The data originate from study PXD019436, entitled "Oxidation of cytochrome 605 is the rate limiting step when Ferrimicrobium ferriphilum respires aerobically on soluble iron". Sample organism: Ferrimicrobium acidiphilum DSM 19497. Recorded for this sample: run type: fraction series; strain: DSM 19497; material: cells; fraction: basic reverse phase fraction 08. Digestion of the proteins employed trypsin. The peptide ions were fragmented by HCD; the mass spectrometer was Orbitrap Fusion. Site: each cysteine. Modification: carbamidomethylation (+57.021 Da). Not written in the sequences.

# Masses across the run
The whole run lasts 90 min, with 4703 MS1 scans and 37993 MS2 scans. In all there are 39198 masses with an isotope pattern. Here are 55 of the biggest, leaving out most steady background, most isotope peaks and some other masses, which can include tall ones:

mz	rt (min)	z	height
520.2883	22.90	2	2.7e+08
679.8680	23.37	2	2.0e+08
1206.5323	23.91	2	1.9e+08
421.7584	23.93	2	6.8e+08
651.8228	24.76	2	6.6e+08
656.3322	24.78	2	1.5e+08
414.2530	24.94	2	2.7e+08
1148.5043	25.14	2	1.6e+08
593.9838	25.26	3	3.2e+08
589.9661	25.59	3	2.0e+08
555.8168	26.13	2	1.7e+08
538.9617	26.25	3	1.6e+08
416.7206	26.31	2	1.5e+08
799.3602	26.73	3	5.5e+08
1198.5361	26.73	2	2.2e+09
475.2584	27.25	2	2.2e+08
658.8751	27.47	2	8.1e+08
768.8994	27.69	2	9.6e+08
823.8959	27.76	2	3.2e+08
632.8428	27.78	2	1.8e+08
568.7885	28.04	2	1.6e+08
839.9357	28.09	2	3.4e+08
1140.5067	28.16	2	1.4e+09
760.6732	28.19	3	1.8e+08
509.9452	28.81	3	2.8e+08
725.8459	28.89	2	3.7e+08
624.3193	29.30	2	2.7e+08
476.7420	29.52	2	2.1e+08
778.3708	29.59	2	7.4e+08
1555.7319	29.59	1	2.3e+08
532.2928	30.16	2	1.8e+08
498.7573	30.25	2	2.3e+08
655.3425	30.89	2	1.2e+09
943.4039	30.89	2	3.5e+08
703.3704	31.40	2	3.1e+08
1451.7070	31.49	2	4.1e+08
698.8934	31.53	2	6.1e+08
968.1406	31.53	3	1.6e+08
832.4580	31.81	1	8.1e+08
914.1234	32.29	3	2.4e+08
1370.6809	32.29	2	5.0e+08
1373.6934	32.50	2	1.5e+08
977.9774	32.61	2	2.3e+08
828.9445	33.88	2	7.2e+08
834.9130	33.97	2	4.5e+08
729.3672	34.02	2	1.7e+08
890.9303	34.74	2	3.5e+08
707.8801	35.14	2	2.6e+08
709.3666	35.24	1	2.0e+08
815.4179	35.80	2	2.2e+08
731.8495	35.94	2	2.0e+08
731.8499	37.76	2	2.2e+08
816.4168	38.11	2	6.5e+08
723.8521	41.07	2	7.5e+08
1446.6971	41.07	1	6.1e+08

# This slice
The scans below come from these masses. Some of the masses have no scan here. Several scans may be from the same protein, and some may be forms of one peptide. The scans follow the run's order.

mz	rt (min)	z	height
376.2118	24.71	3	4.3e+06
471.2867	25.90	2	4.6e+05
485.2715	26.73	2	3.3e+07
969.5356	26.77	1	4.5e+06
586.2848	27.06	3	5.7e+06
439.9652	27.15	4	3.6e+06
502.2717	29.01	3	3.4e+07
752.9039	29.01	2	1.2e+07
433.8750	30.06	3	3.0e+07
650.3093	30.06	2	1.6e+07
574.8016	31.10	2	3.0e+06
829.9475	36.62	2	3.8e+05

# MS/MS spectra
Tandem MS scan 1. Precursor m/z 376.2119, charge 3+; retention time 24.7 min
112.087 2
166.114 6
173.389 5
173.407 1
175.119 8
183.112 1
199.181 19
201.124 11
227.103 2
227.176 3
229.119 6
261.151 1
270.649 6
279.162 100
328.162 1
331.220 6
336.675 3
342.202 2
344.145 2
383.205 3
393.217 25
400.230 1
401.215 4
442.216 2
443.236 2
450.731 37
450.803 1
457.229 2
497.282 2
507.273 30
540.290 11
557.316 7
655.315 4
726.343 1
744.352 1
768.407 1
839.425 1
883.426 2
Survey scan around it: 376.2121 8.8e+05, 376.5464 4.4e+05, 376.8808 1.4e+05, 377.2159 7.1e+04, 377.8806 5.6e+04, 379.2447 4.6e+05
Peptide call: IIDLDPQ[+0.9840]RR
Match probability: 0.99
Source protein: 30S ribosomal protein S1 (rpsA, A0A0D8FSJ1)
What each peak is: 175.12 -> y1 | 331.22 -> y2 | 166.11 -> y2 2+ | 557.32 -> y4 | 279.16 -> y4 2+ | 336.68 -> y5 2+ | 393.22 -> y6 2+ | 450.73 -> y7 2+ | 507.27 -> y8 2+ | 227.18 -> b2 | 342.20 -> b3 | 443.24 -> y3-NH3 | 540.29 -> y4-NH3 | 270.65 -> y4-NH3 2+ | 655.32 -> y5-NH3 | 328.16 -> y5-NH3 2+ | 768.41 -> y6-NH3 | 883.43 -> y7-NH3 | 442.22 -> y7-NH3 2+ | 199.18 -> a2 | 201.12 -> int(ID-CO) | 227.10 -> int(PQ[+0.9840]) | 229.12 -> int(ID) | 344.15 -> int(DLD) | 383.21 -> int(PQ[+0.9840]R) | 457.23 -> int(IDLD) | 112.09 -> immonium R-NH3

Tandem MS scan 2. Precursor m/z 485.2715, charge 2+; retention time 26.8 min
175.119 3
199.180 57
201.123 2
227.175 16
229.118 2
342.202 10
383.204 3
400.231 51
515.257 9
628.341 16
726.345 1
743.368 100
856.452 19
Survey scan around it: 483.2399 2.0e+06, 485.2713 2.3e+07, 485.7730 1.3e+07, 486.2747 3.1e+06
Relative to scan 1, this peptide measures about 157.09 Da lighter. Recurring here: that scan's b2, b3 and y1. Moved by the same mass: that scan's y4 to 400.23 (y3 here).
Peptide call: IIDLDPQR
Match probability: 0.99
Source protein: 30S ribosomal protein S1 (rpsA, A0A0D8FSJ1)
What each peak is: 175.12 -> y1 | 400.23 -> y3 | 515.26 -> y4 | 628.34 -> y5 | 743.37 -> y6 | 856.45 -> y7 | 227.18 -> b2 | 342.20 -> b3 | 383.20 -> y3-NH3 | 726.35 -> y6-NH3 | 199.18 -> a2 | 201.12 -> int(ID-CO) | 229.12 -> int(ID)

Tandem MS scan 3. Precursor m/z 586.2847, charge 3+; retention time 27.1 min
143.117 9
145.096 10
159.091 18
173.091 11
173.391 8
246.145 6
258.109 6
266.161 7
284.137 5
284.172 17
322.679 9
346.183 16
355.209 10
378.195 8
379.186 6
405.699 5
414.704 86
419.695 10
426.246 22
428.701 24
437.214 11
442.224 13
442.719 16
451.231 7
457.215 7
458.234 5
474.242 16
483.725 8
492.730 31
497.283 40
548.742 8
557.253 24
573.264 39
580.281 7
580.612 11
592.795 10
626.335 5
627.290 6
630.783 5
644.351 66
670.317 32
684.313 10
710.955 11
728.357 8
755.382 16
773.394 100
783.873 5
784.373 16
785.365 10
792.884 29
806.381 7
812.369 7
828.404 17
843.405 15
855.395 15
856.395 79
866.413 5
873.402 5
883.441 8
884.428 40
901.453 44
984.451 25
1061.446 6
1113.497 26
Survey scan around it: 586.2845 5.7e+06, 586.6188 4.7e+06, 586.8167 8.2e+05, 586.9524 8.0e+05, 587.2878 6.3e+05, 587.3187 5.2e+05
Peptide call: ATQ[+0.9840]RDPWQEFAAAHK
Match probability: 0.99
Source protein: 30S ribosomal protein S1 (rpsA, A0A0D8FSJ1)
What each peak is: 284.17 -> y2 | 355.21 -> y3 | 426.25 -> y4 | 497.28 -> y5 | 644.35 -> y6 | 322.68 -> y6 2+ | 773.39 -> y7 | 901.45 -> y8 | 451.23 -> y8 2+ | 592.80 -> y10 2+ | 728.36 -> y12 2+ | 792.88 -> y13 2+ | 843.41 -> y14 2+ | 173.09 -> b2 | 458.23 -> b4 | 573.26 -> b5 | 670.32 -> b6 | 856.40 -> b7 | 428.70 -> b7 2+ | 984.45 -> b8 | 492.73 -> b8 2+ | 1113.50 -> b9 | 557.25 -> b9 2+ | 630.78 -> b10 2+ | 266.16 -> y2-H2O | 755.38 -> y7-H2O | 378.20 -> y7-H2O 2+ | 883.44 -> y8-H2O | 884.43 -> y8-NH3 | 442.22 -> y8-H2O 2+ | 442.72 -> y8-NH3 2+ | 783.87 -> y13-H2O 2+ | 784.37 -> y13-NH3 2+ | 419.70 -> b7-H2O 2+ | 483.73 -> b8-H2O 2+ | 548.74 -> b9-NH3 2+ | 145.10 -> a2 | 828.40 -> a7 | 580.28 -> p-H2O 3+ | 580.61 -> p-NH3 3+ | 258.11 -> int(QE) | 284.14 -> int(PW) | 159.09 -> immonium W

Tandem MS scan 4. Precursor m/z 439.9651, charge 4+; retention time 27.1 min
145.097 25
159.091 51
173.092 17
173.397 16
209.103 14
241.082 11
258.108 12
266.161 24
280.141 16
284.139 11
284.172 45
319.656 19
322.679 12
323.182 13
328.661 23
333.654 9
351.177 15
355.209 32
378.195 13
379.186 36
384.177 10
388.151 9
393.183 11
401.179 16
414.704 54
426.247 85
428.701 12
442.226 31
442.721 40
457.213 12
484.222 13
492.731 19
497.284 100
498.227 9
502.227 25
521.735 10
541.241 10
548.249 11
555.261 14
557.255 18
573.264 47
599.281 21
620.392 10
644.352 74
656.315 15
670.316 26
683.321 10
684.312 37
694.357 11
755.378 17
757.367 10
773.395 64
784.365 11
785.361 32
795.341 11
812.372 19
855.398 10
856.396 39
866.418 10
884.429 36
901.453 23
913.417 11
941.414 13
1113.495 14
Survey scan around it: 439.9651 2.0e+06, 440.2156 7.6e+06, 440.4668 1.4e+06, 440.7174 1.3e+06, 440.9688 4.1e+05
The same neutral mass as scan 3, at another charge and at about the same time. The peaks in common include scan 3's y2, y3, y4, y5, y6, y6 2+, y7 and y8.
Peptide call: ATQ[+0.9840]RDPWQEFAAAHK
Match probability: 0.95
Source protein: 30S ribosomal protein S1 (rpsA, A0A0D8FSJ1)
What each peak is: 284.17 -> y2 | 355.21 -> y3 | 426.25 -> y4 | 497.28 -> y5 | 644.35 -> y6 | 322.68 -> y6 2+ | 773.40 -> y7 | 901.45 -> y8 | 173.09 -> b2 | 573.26 -> b5 | 670.32 -> b6 | 856.40 -> b7 | 428.70 -> b7 2+ | 492.73 -> b8 2+ | 1113.50 -> b9 | 557.26 -> b9 2+ | 266.16 -> y2-H2O | 755.38 -> y7-H2O | 378.20 -> y7-H2O 2+ | 884.43 -> y8-NH3 | 442.23 -> y8-H2O 2+ | 442.72 -> y8-NH3 2+ | 784.37 -> y13-NH3 2+ | 484.22 -> b8-NH3 2+ | 548.25 -> b9-H2O 2+ | 145.10 -> a2 | 209.10 -> int(AH) | 258.11 -> int(QE) | 280.14 -> int(AAH) | 284.14 -> int(PW) | 351.18 -> int(AAAH) | 401.18 -> int(Q[+0.9840]RD) | 502.23 -> int(TQ[+0.9840]RD) | 541.24 -> int(PWQE) | 159.09 -> immonium W

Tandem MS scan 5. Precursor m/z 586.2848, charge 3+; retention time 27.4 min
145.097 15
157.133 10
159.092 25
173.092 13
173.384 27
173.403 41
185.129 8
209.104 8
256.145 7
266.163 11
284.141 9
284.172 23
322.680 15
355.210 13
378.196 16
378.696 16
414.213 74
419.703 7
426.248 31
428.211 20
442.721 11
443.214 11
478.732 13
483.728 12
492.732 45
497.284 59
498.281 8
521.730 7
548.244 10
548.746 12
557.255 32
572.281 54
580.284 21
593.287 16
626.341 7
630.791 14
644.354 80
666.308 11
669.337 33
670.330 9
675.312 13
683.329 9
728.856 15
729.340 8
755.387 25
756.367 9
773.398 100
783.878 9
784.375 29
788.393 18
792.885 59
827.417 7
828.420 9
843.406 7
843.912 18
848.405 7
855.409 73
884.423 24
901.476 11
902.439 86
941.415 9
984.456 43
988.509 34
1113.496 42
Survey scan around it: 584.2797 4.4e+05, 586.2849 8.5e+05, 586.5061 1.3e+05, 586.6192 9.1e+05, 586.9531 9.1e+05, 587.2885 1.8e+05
Same precursor as scan 3 and at about the same time. A modification may sit on another residue here, which would move the fragments between the two sites. Recurring here: scan 3's y3, y4, y5, y6, y6 2+, y7, y13 2+ and y14 2+.
Peptide call: ATQRDPWQ[+0.9840]EFAAAHK
Match probability: 0.99
Source protein: 30S ribosomal protein S1 (rpsA, A0A0D8FSJ1)
What each peak is: 284.17 -> y2 | 355.21 -> y3 | 426.25 -> y4 | 497.28 -> y5 | 644.35 -> y6 | 322.68 -> y6 2+ | 773.40 -> y7 | 902.44 -> y8 | 593.29 -> y10 2+ | 728.86 -> y12 2+ | 792.89 -> y13 2+ | 843.41 -> y14 2+ | 173.09 -> b2 | 572.28 -> b5 | 669.34 -> b6 | 855.41 -> b7 | 428.21 -> b7 2+ | 984.46 -> b8 | 492.73 -> b8 2+ | 1113.50 -> b9 | 557.26 -> b9 2+ | 630.79 -> b10 2+ | 666.31 -> b11 2+ | 266.16 -> y2-H2O | 755.39 -> y7-H2O | 756.37 -> y7-NH3 | 378.20 -> y7-H2O 2+ | 884.42 -> y8-H2O | 442.72 -> y8-H2O 2+ | 443.21 -> y8-NH3 2+ | 783.88 -> y13-H2O 2+ | 784.38 -> y13-NH3 2+ | 483.73 -> b8-H2O 2+ | 548.24 -> b9-H2O 2+ | 548.75 -> b9-NH3 2+ | 145.10 -> a2 | 827.42 -> a7 | 580.28 -> p-H2O 3+ | 209.10 -> int(AH) | 256.15 -> int(PW-CO) | 284.14 -> int(PW) | 159.09 -> immonium W

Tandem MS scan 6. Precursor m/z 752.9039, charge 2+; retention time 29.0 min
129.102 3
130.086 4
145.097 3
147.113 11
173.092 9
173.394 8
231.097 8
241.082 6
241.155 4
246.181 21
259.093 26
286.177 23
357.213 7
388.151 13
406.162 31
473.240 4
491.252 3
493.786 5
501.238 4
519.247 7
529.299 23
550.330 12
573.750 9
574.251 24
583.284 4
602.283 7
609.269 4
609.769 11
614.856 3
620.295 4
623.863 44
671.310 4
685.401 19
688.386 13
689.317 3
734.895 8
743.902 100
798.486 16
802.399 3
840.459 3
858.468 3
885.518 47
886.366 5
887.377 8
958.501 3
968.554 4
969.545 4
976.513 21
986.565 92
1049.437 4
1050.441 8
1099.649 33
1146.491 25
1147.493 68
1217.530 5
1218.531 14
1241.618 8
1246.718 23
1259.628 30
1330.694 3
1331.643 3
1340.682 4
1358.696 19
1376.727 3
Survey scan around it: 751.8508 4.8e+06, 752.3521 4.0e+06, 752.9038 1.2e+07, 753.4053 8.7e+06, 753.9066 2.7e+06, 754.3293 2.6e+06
Peptide call: EEFLTSIRPGEVK
Match probability: 0.99
Source protein: 30S ribosomal protein S1 (rpsA, A0A0D8FSJ1)
What each peak is: 147.11 -> y1 | 246.18 -> y2 | 529.30 -> y5 | 685.40 -> y6 | 798.49 -> y7 | 885.52 -> y8 | 986.57 -> y9 | 493.79 -> y9 2+ | 1099.65 -> y10 | 550.33 -> y10 2+ | 1246.72 -> y11 | 623.86 -> y11 2+ | 688.39 -> y12 2+ | 259.09 -> b2 | 406.16 -> b3 | 519.25 -> b4 | 620.30 -> b5 | 976.51 -> b8 | 1259.63 -> b11 | 1358.70 -> b12 | 129.10 -> y1-H2O | 130.09 -> y1-NH3 | 357.21 -> y3-H2O | 968.55 -> y9-H2O | 969.55 -> y9-NH3 | 614.86 -> y11-H2O 2+ | 241.08 -> b2-H2O | 388.15 -> b3-H2O | 501.24 -> b4-H2O | 602.28 -> b5-H2O | 689.32 -> b6-H2O | 802.40 -> b7-H2O | 958.50 -> b8-H2O | 1241.62 -> b11-H2O | 1340.68 -> b12-H2O | 231.10 -> a2 | 491.25 -> a4 | 743.90 -> p-H2O 2+

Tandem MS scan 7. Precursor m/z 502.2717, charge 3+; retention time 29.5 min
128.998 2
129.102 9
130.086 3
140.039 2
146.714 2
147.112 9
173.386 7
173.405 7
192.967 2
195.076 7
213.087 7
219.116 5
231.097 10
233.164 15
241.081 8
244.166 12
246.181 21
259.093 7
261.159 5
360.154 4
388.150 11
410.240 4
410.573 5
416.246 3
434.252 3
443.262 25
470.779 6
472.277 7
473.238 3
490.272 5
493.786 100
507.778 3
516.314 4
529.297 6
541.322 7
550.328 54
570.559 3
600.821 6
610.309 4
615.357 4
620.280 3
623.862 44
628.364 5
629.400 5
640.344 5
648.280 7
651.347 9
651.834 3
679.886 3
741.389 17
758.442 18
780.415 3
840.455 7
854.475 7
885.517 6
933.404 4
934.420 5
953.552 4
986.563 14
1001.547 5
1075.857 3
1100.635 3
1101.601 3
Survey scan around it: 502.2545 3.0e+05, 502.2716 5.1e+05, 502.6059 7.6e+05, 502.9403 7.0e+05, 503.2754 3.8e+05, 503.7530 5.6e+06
The same neutral mass as scan 6, at another charge and at about the same time. Shared peaks include that scan's y1, y2, y5, y8, y9, y9 2+, y10 2+ and y11 2+.
Peptide call: EEFLTSIRPGEVK
Match probability: 0.99
Source protein: 30S ribosomal protein S1 (rpsA, A0A0D8FSJ1)
What each peak is: 147.11 -> y1 | 246.18 -> y2 | 529.30 -> y5 | 885.52 -> y8 | 443.26 -> y8 2+ | 986.56 -> y9 | 493.79 -> y9 2+ | 550.33 -> y10 2+ | 623.86 -> y11 2+ | 416.25 -> y11 3+ | 259.09 -> b2 | 129.10 -> y1-H2O | 130.09 -> y1-NH3 | 434.25 -> y8-H2O 2+ | 541.32 -> y10-H2O 2+ | 241.08 -> b2-H2O | 388.15 -> b3-H2O | 231.10 -> a2 | 233.16 -> int(FL-CO) | 261.16 -> int(FL)

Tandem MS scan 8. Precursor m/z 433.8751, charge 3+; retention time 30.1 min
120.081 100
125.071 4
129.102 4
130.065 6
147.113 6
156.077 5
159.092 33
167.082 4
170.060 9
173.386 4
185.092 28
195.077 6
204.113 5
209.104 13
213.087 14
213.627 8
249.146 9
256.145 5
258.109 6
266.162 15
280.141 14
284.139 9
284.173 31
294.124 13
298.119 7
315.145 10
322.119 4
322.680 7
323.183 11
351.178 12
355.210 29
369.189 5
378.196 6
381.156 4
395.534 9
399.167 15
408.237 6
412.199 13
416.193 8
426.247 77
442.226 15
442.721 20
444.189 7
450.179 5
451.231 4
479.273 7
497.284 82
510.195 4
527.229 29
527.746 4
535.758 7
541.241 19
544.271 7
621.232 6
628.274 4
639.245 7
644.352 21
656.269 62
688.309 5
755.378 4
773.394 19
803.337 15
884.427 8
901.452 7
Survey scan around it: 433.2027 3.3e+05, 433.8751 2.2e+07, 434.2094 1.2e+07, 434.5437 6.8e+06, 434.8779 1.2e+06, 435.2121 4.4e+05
Against scan 4, the neutral mass is about 457.23 Da lighter. The peaks in common include that scan's y2, y3, y4, y5, y6, y6 2+, y7 and y8. Moved by the same mass: scan 4's b6 to 213.09 (b2 here), b7 to 399.17 (b3 here), b9 to 656.27 (b5 here).
Peptide call: DPWQEFAAAHK
Match probability: 0.99
Source protein: 30S ribosomal protein S1 (rpsA, A0A0D8FSJ1)
What each peak is: 147.11 -> y1 | 284.17 -> y2 | 355.21 -> y3 | 426.25 -> y4 | 213.63 -> y4 2+ | 497.28 -> y5 | 249.15 -> y5 2+ | 644.35 -> y6 | 322.68 -> y6 2+ | 773.39 -> y7 | 901.45 -> y8 | 451.23 -> y8 2+ | 544.27 -> y9 2+ | 395.53 -> y10 3+ | 213.09 -> b2 | 399.17 -> b3 | 527.23 -> b4 | 656.27 -> b5 | 803.34 -> b6 | 129.10 -> y1-H2O | 266.16 -> y2-H2O | 408.24 -> y4-H2O | 755.38 -> y7-H2O | 378.20 -> y7-H2O 2+ | 884.43 -> y8-NH3 | 442.23 -> y8-H2O 2+ | 442.72 -> y8-NH3 2+ | 535.76 -> y9-NH3 2+ | 195.08 -> b2-H2O | 381.16 -> b3-H2O | 510.20 -> b4-NH3 | 639.25 -> b5-NH3 | 185.09 -> a2 | 628.27 -> a5 | 209.10 -> int(AH) | 256.15 -> int(PW-CO) | 258.11 -> int(QE) | 280.14 -> int(AAH) | 284.14 -> int(PW) | 315.15 -> int(WQ) | 351.18 -> int(AAAH) | 412.20 -> int(PWQ) | 444.19 -> int(WQE) | 541.24 -> int(PWQE) | 688.31 -> int(PWQEF) | 120.08 -> immonium F | 159.09 -> immonium W

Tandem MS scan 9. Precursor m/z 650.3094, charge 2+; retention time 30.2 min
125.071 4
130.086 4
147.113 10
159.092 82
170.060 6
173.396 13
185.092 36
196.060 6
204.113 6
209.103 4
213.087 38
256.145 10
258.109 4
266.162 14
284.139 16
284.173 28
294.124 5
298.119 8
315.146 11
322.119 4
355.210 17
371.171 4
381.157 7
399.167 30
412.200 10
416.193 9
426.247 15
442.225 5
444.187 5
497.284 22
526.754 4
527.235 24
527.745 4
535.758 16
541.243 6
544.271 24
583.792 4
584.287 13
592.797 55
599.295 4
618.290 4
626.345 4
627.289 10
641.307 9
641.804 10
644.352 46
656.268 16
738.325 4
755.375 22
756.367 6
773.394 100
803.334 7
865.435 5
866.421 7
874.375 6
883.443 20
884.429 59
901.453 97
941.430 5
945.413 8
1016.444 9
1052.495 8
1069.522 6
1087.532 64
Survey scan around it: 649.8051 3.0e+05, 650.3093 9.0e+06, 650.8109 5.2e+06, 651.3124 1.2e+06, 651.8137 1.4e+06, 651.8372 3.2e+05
Same neutral mass as scan 8, at another charge and at about the same time. The peaks in common include that scan's y2, y3, y4, y5, y6, y7, y8 and y9 2+.
Peptide call: DPWQEFAAAHK
Match probability: 0.99
Source protein: 30S ribosomal protein S1 (rpsA, A0A0D8FSJ1)
What each peak is: 147.11 -> y1 | 284.17 -> y2 | 355.21 -> y3 | 426.25 -> y4 | 497.28 -> y5 | 644.35 -> y6 | 773.39 -> y7 | 901.45 -> y8 | 1087.53 -> y9 | 544.27 -> y9 2+ | 592.80 -> y10 2+ | 213.09 -> b2 | 399.17 -> b3 | 656.27 -> b5 | 803.33 -> b6 | 874.38 -> b7 | 945.41 -> b8 | 1016.44 -> b9 | 130.09 -> y1-NH3 | 266.16 -> y2-H2O | 756.37 -> y7-NH3 | 883.44 -> y8-H2O | 884.43 -> y8-NH3 | 442.23 -> y8-H2O 2+ | 1069.52 -> y9-H2O | 535.76 -> y9-NH3 2+ | 583.79 -> y10-H2O 2+ | 584.29 -> y10-NH3 2+ | 381.16 -> b3-H2O | 185.09 -> a2 | 371.17 -> a3 | 641.31 -> p-H2O 2+ | 641.80 -> p-NH3 2+ | 209.10 -> int(AH) | 256.15 -> int(PW-CO) | 258.11 -> int(QE) | 284.14 -> int(PW) | 315.15 -> int(WQ) | 412.20 -> int(PWQ) | 444.19 -> int(WQE) | 541.24 -> int(PWQE) | 159.09 -> immonium W

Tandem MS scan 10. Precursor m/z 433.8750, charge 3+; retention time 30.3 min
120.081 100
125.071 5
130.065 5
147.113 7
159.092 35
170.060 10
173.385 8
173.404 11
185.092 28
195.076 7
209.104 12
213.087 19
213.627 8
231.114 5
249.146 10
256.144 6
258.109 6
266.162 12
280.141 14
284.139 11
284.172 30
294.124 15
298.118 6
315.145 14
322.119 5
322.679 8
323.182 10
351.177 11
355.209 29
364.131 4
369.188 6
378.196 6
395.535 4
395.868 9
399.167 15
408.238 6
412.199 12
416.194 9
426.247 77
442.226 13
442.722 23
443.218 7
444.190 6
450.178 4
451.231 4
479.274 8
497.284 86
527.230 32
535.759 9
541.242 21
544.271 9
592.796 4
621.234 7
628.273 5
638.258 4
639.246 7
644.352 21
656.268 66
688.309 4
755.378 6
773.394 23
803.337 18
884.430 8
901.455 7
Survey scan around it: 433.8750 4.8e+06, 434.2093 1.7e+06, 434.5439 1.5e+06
The same precursor as scan 8 and at about the same time. Recurring here: scan 8's y5 2+, y6, y6 2+, y7, y8, y8 2+, y9 2+ and y10 3+.
Peptide call: DPWQEFAAAHK
Match probability: 0.99
Source protein: 30S ribosomal protein S1 (rpsA, A0A0D8FSJ1)
What each peak is: 147.11 -> y1 | 284.17 -> y2 | 355.21 -> y3 | 426.25 -> y4 | 213.63 -> y4 2+ | 497.28 -> y5 | 249.15 -> y5 2+ | 644.35 -> y6 | 322.68 -> y6 2+ | 773.39 -> y7 | 901.46 -> y8 | 451.23 -> y8 2+ | 544.27 -> y9 2+ | 592.80 -> y10 2+ | 395.54 -> y10 3+ | 213.09 -> b2 | 399.17 -> b3 | 527.23 -> b4 | 656.27 -> b5 | 803.34 -> b6 | 266.16 -> y2-H2O | 408.24 -> y4-H2O | 755.38 -> y7-H2O | 378.20 -> y7-H2O 2+ | 884.43 -> y8-NH3 | 442.23 -> y8-H2O 2+ | 442.72 -> y8-NH3 2+ | 535.76 -> y9-NH3 2+ | 195.08 -> b2-H2O | 638.26 -> b5-H2O | 639.25 -> b5-NH3 | 185.09 -> a2 | 628.27 -> a5 | 209.10 -> int(AH) | 256.14 -> int(PW-CO) | 258.11 -> int(QE) | 280.14 -> int(AAH) | 284.14 -> int(PW) | 315.15 -> int(WQ) | 351.18 -> int(AAAH) | 412.20 -> int(PWQ) | 444.19 -> int(WQE) | 541.24 -> int(PWQE) | 688.31 -> int(PWQEF) | 120.08 -> immonium F | 159.09 -> immonium W

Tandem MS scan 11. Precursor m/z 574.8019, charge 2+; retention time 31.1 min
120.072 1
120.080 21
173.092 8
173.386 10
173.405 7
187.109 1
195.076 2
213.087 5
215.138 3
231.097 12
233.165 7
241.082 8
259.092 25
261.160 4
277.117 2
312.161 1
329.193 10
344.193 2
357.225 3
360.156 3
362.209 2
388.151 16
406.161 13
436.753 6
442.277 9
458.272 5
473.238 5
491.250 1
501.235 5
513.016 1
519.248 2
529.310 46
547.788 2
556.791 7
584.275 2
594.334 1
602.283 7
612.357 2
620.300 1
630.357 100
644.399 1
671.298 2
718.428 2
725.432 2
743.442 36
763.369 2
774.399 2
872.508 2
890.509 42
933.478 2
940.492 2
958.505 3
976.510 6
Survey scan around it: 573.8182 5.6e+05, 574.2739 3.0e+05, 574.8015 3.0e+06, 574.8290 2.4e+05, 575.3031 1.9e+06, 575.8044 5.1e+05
Relative to scan 6, this peptide measures about 356.20 Da lighter. The peaks in common include that scan's b2, b3, b4 and b8. Moved by the same mass: that scan's y5 to 173.09 (y2 here), y6 to 329.19 (y3 here), y7 to 442.28 (y4 here), y8 to 529.31 (y5 here), y9 to 630.36 (y6 here).
Peptide call: EEFLTSIRPG
Match probability: 0.99
Source protein: 30S ribosomal protein S1 (rpsA, A0A0D8FSJ1)
What each peak is: 173.09 -> y2 | 329.19 -> y3 | 442.28 -> y4 | 529.31 -> y5 | 630.36 -> y6 | 743.44 -> y7 | 890.51 -> y8 | 259.09 -> b2 | 406.16 -> b3 | 519.25 -> b4 | 976.51 -> b8 | 725.43 -> y7-H2O | 436.75 -> y8-H2O 2+ | 241.08 -> b2-H2O | 388.15 -> b3-H2O | 501.24 -> b4-H2O | 602.28 -> b5-H2O | 958.51 -> b8-H2O | 231.10 -> a2 | 491.25 -> a4 | 215.14 -> int(LT) | 233.17 -> int(FL-CO) | 261.16 -> int(FL) | 277.12 -> int(EF) | 357.23 -> int(SIR) | 362.21 -> int(FLT) | 458.27 -> int(TSIR) | 120.08 -> immonium F

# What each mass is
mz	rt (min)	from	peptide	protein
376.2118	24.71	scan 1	IIDLDPQ[+0.9840]RR	rpsA
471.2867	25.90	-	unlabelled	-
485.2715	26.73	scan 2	IIDLDPQR	rpsA
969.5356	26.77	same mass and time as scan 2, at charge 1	IIDLDPQR	rpsA
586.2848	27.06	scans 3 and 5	ATQRDPWQ[+0.9840]EFAAAHK	rpsA
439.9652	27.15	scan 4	ATQ[+0.9840]RDPWQEFAAAHK	rpsA
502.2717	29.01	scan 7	EEFLTSIRPGEVK	rpsA
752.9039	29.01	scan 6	EEFLTSIRPGEVK	rpsA
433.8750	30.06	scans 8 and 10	DPWQEFAAAHK	rpsA
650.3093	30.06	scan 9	DPWQEFAAAHK	rpsA
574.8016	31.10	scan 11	EEFLTSIRPG	rpsA
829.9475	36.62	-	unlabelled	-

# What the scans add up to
- Scans 1, 2, 3, 4, 5, 6, 7, 8, 9, 10 and 11: 6 peptides of 30S ribosomal protein S1 (rpsA, A0A0D8FSJ1). These scans cover residues 207-219, 285-299 and 355-363 of its 414 residues.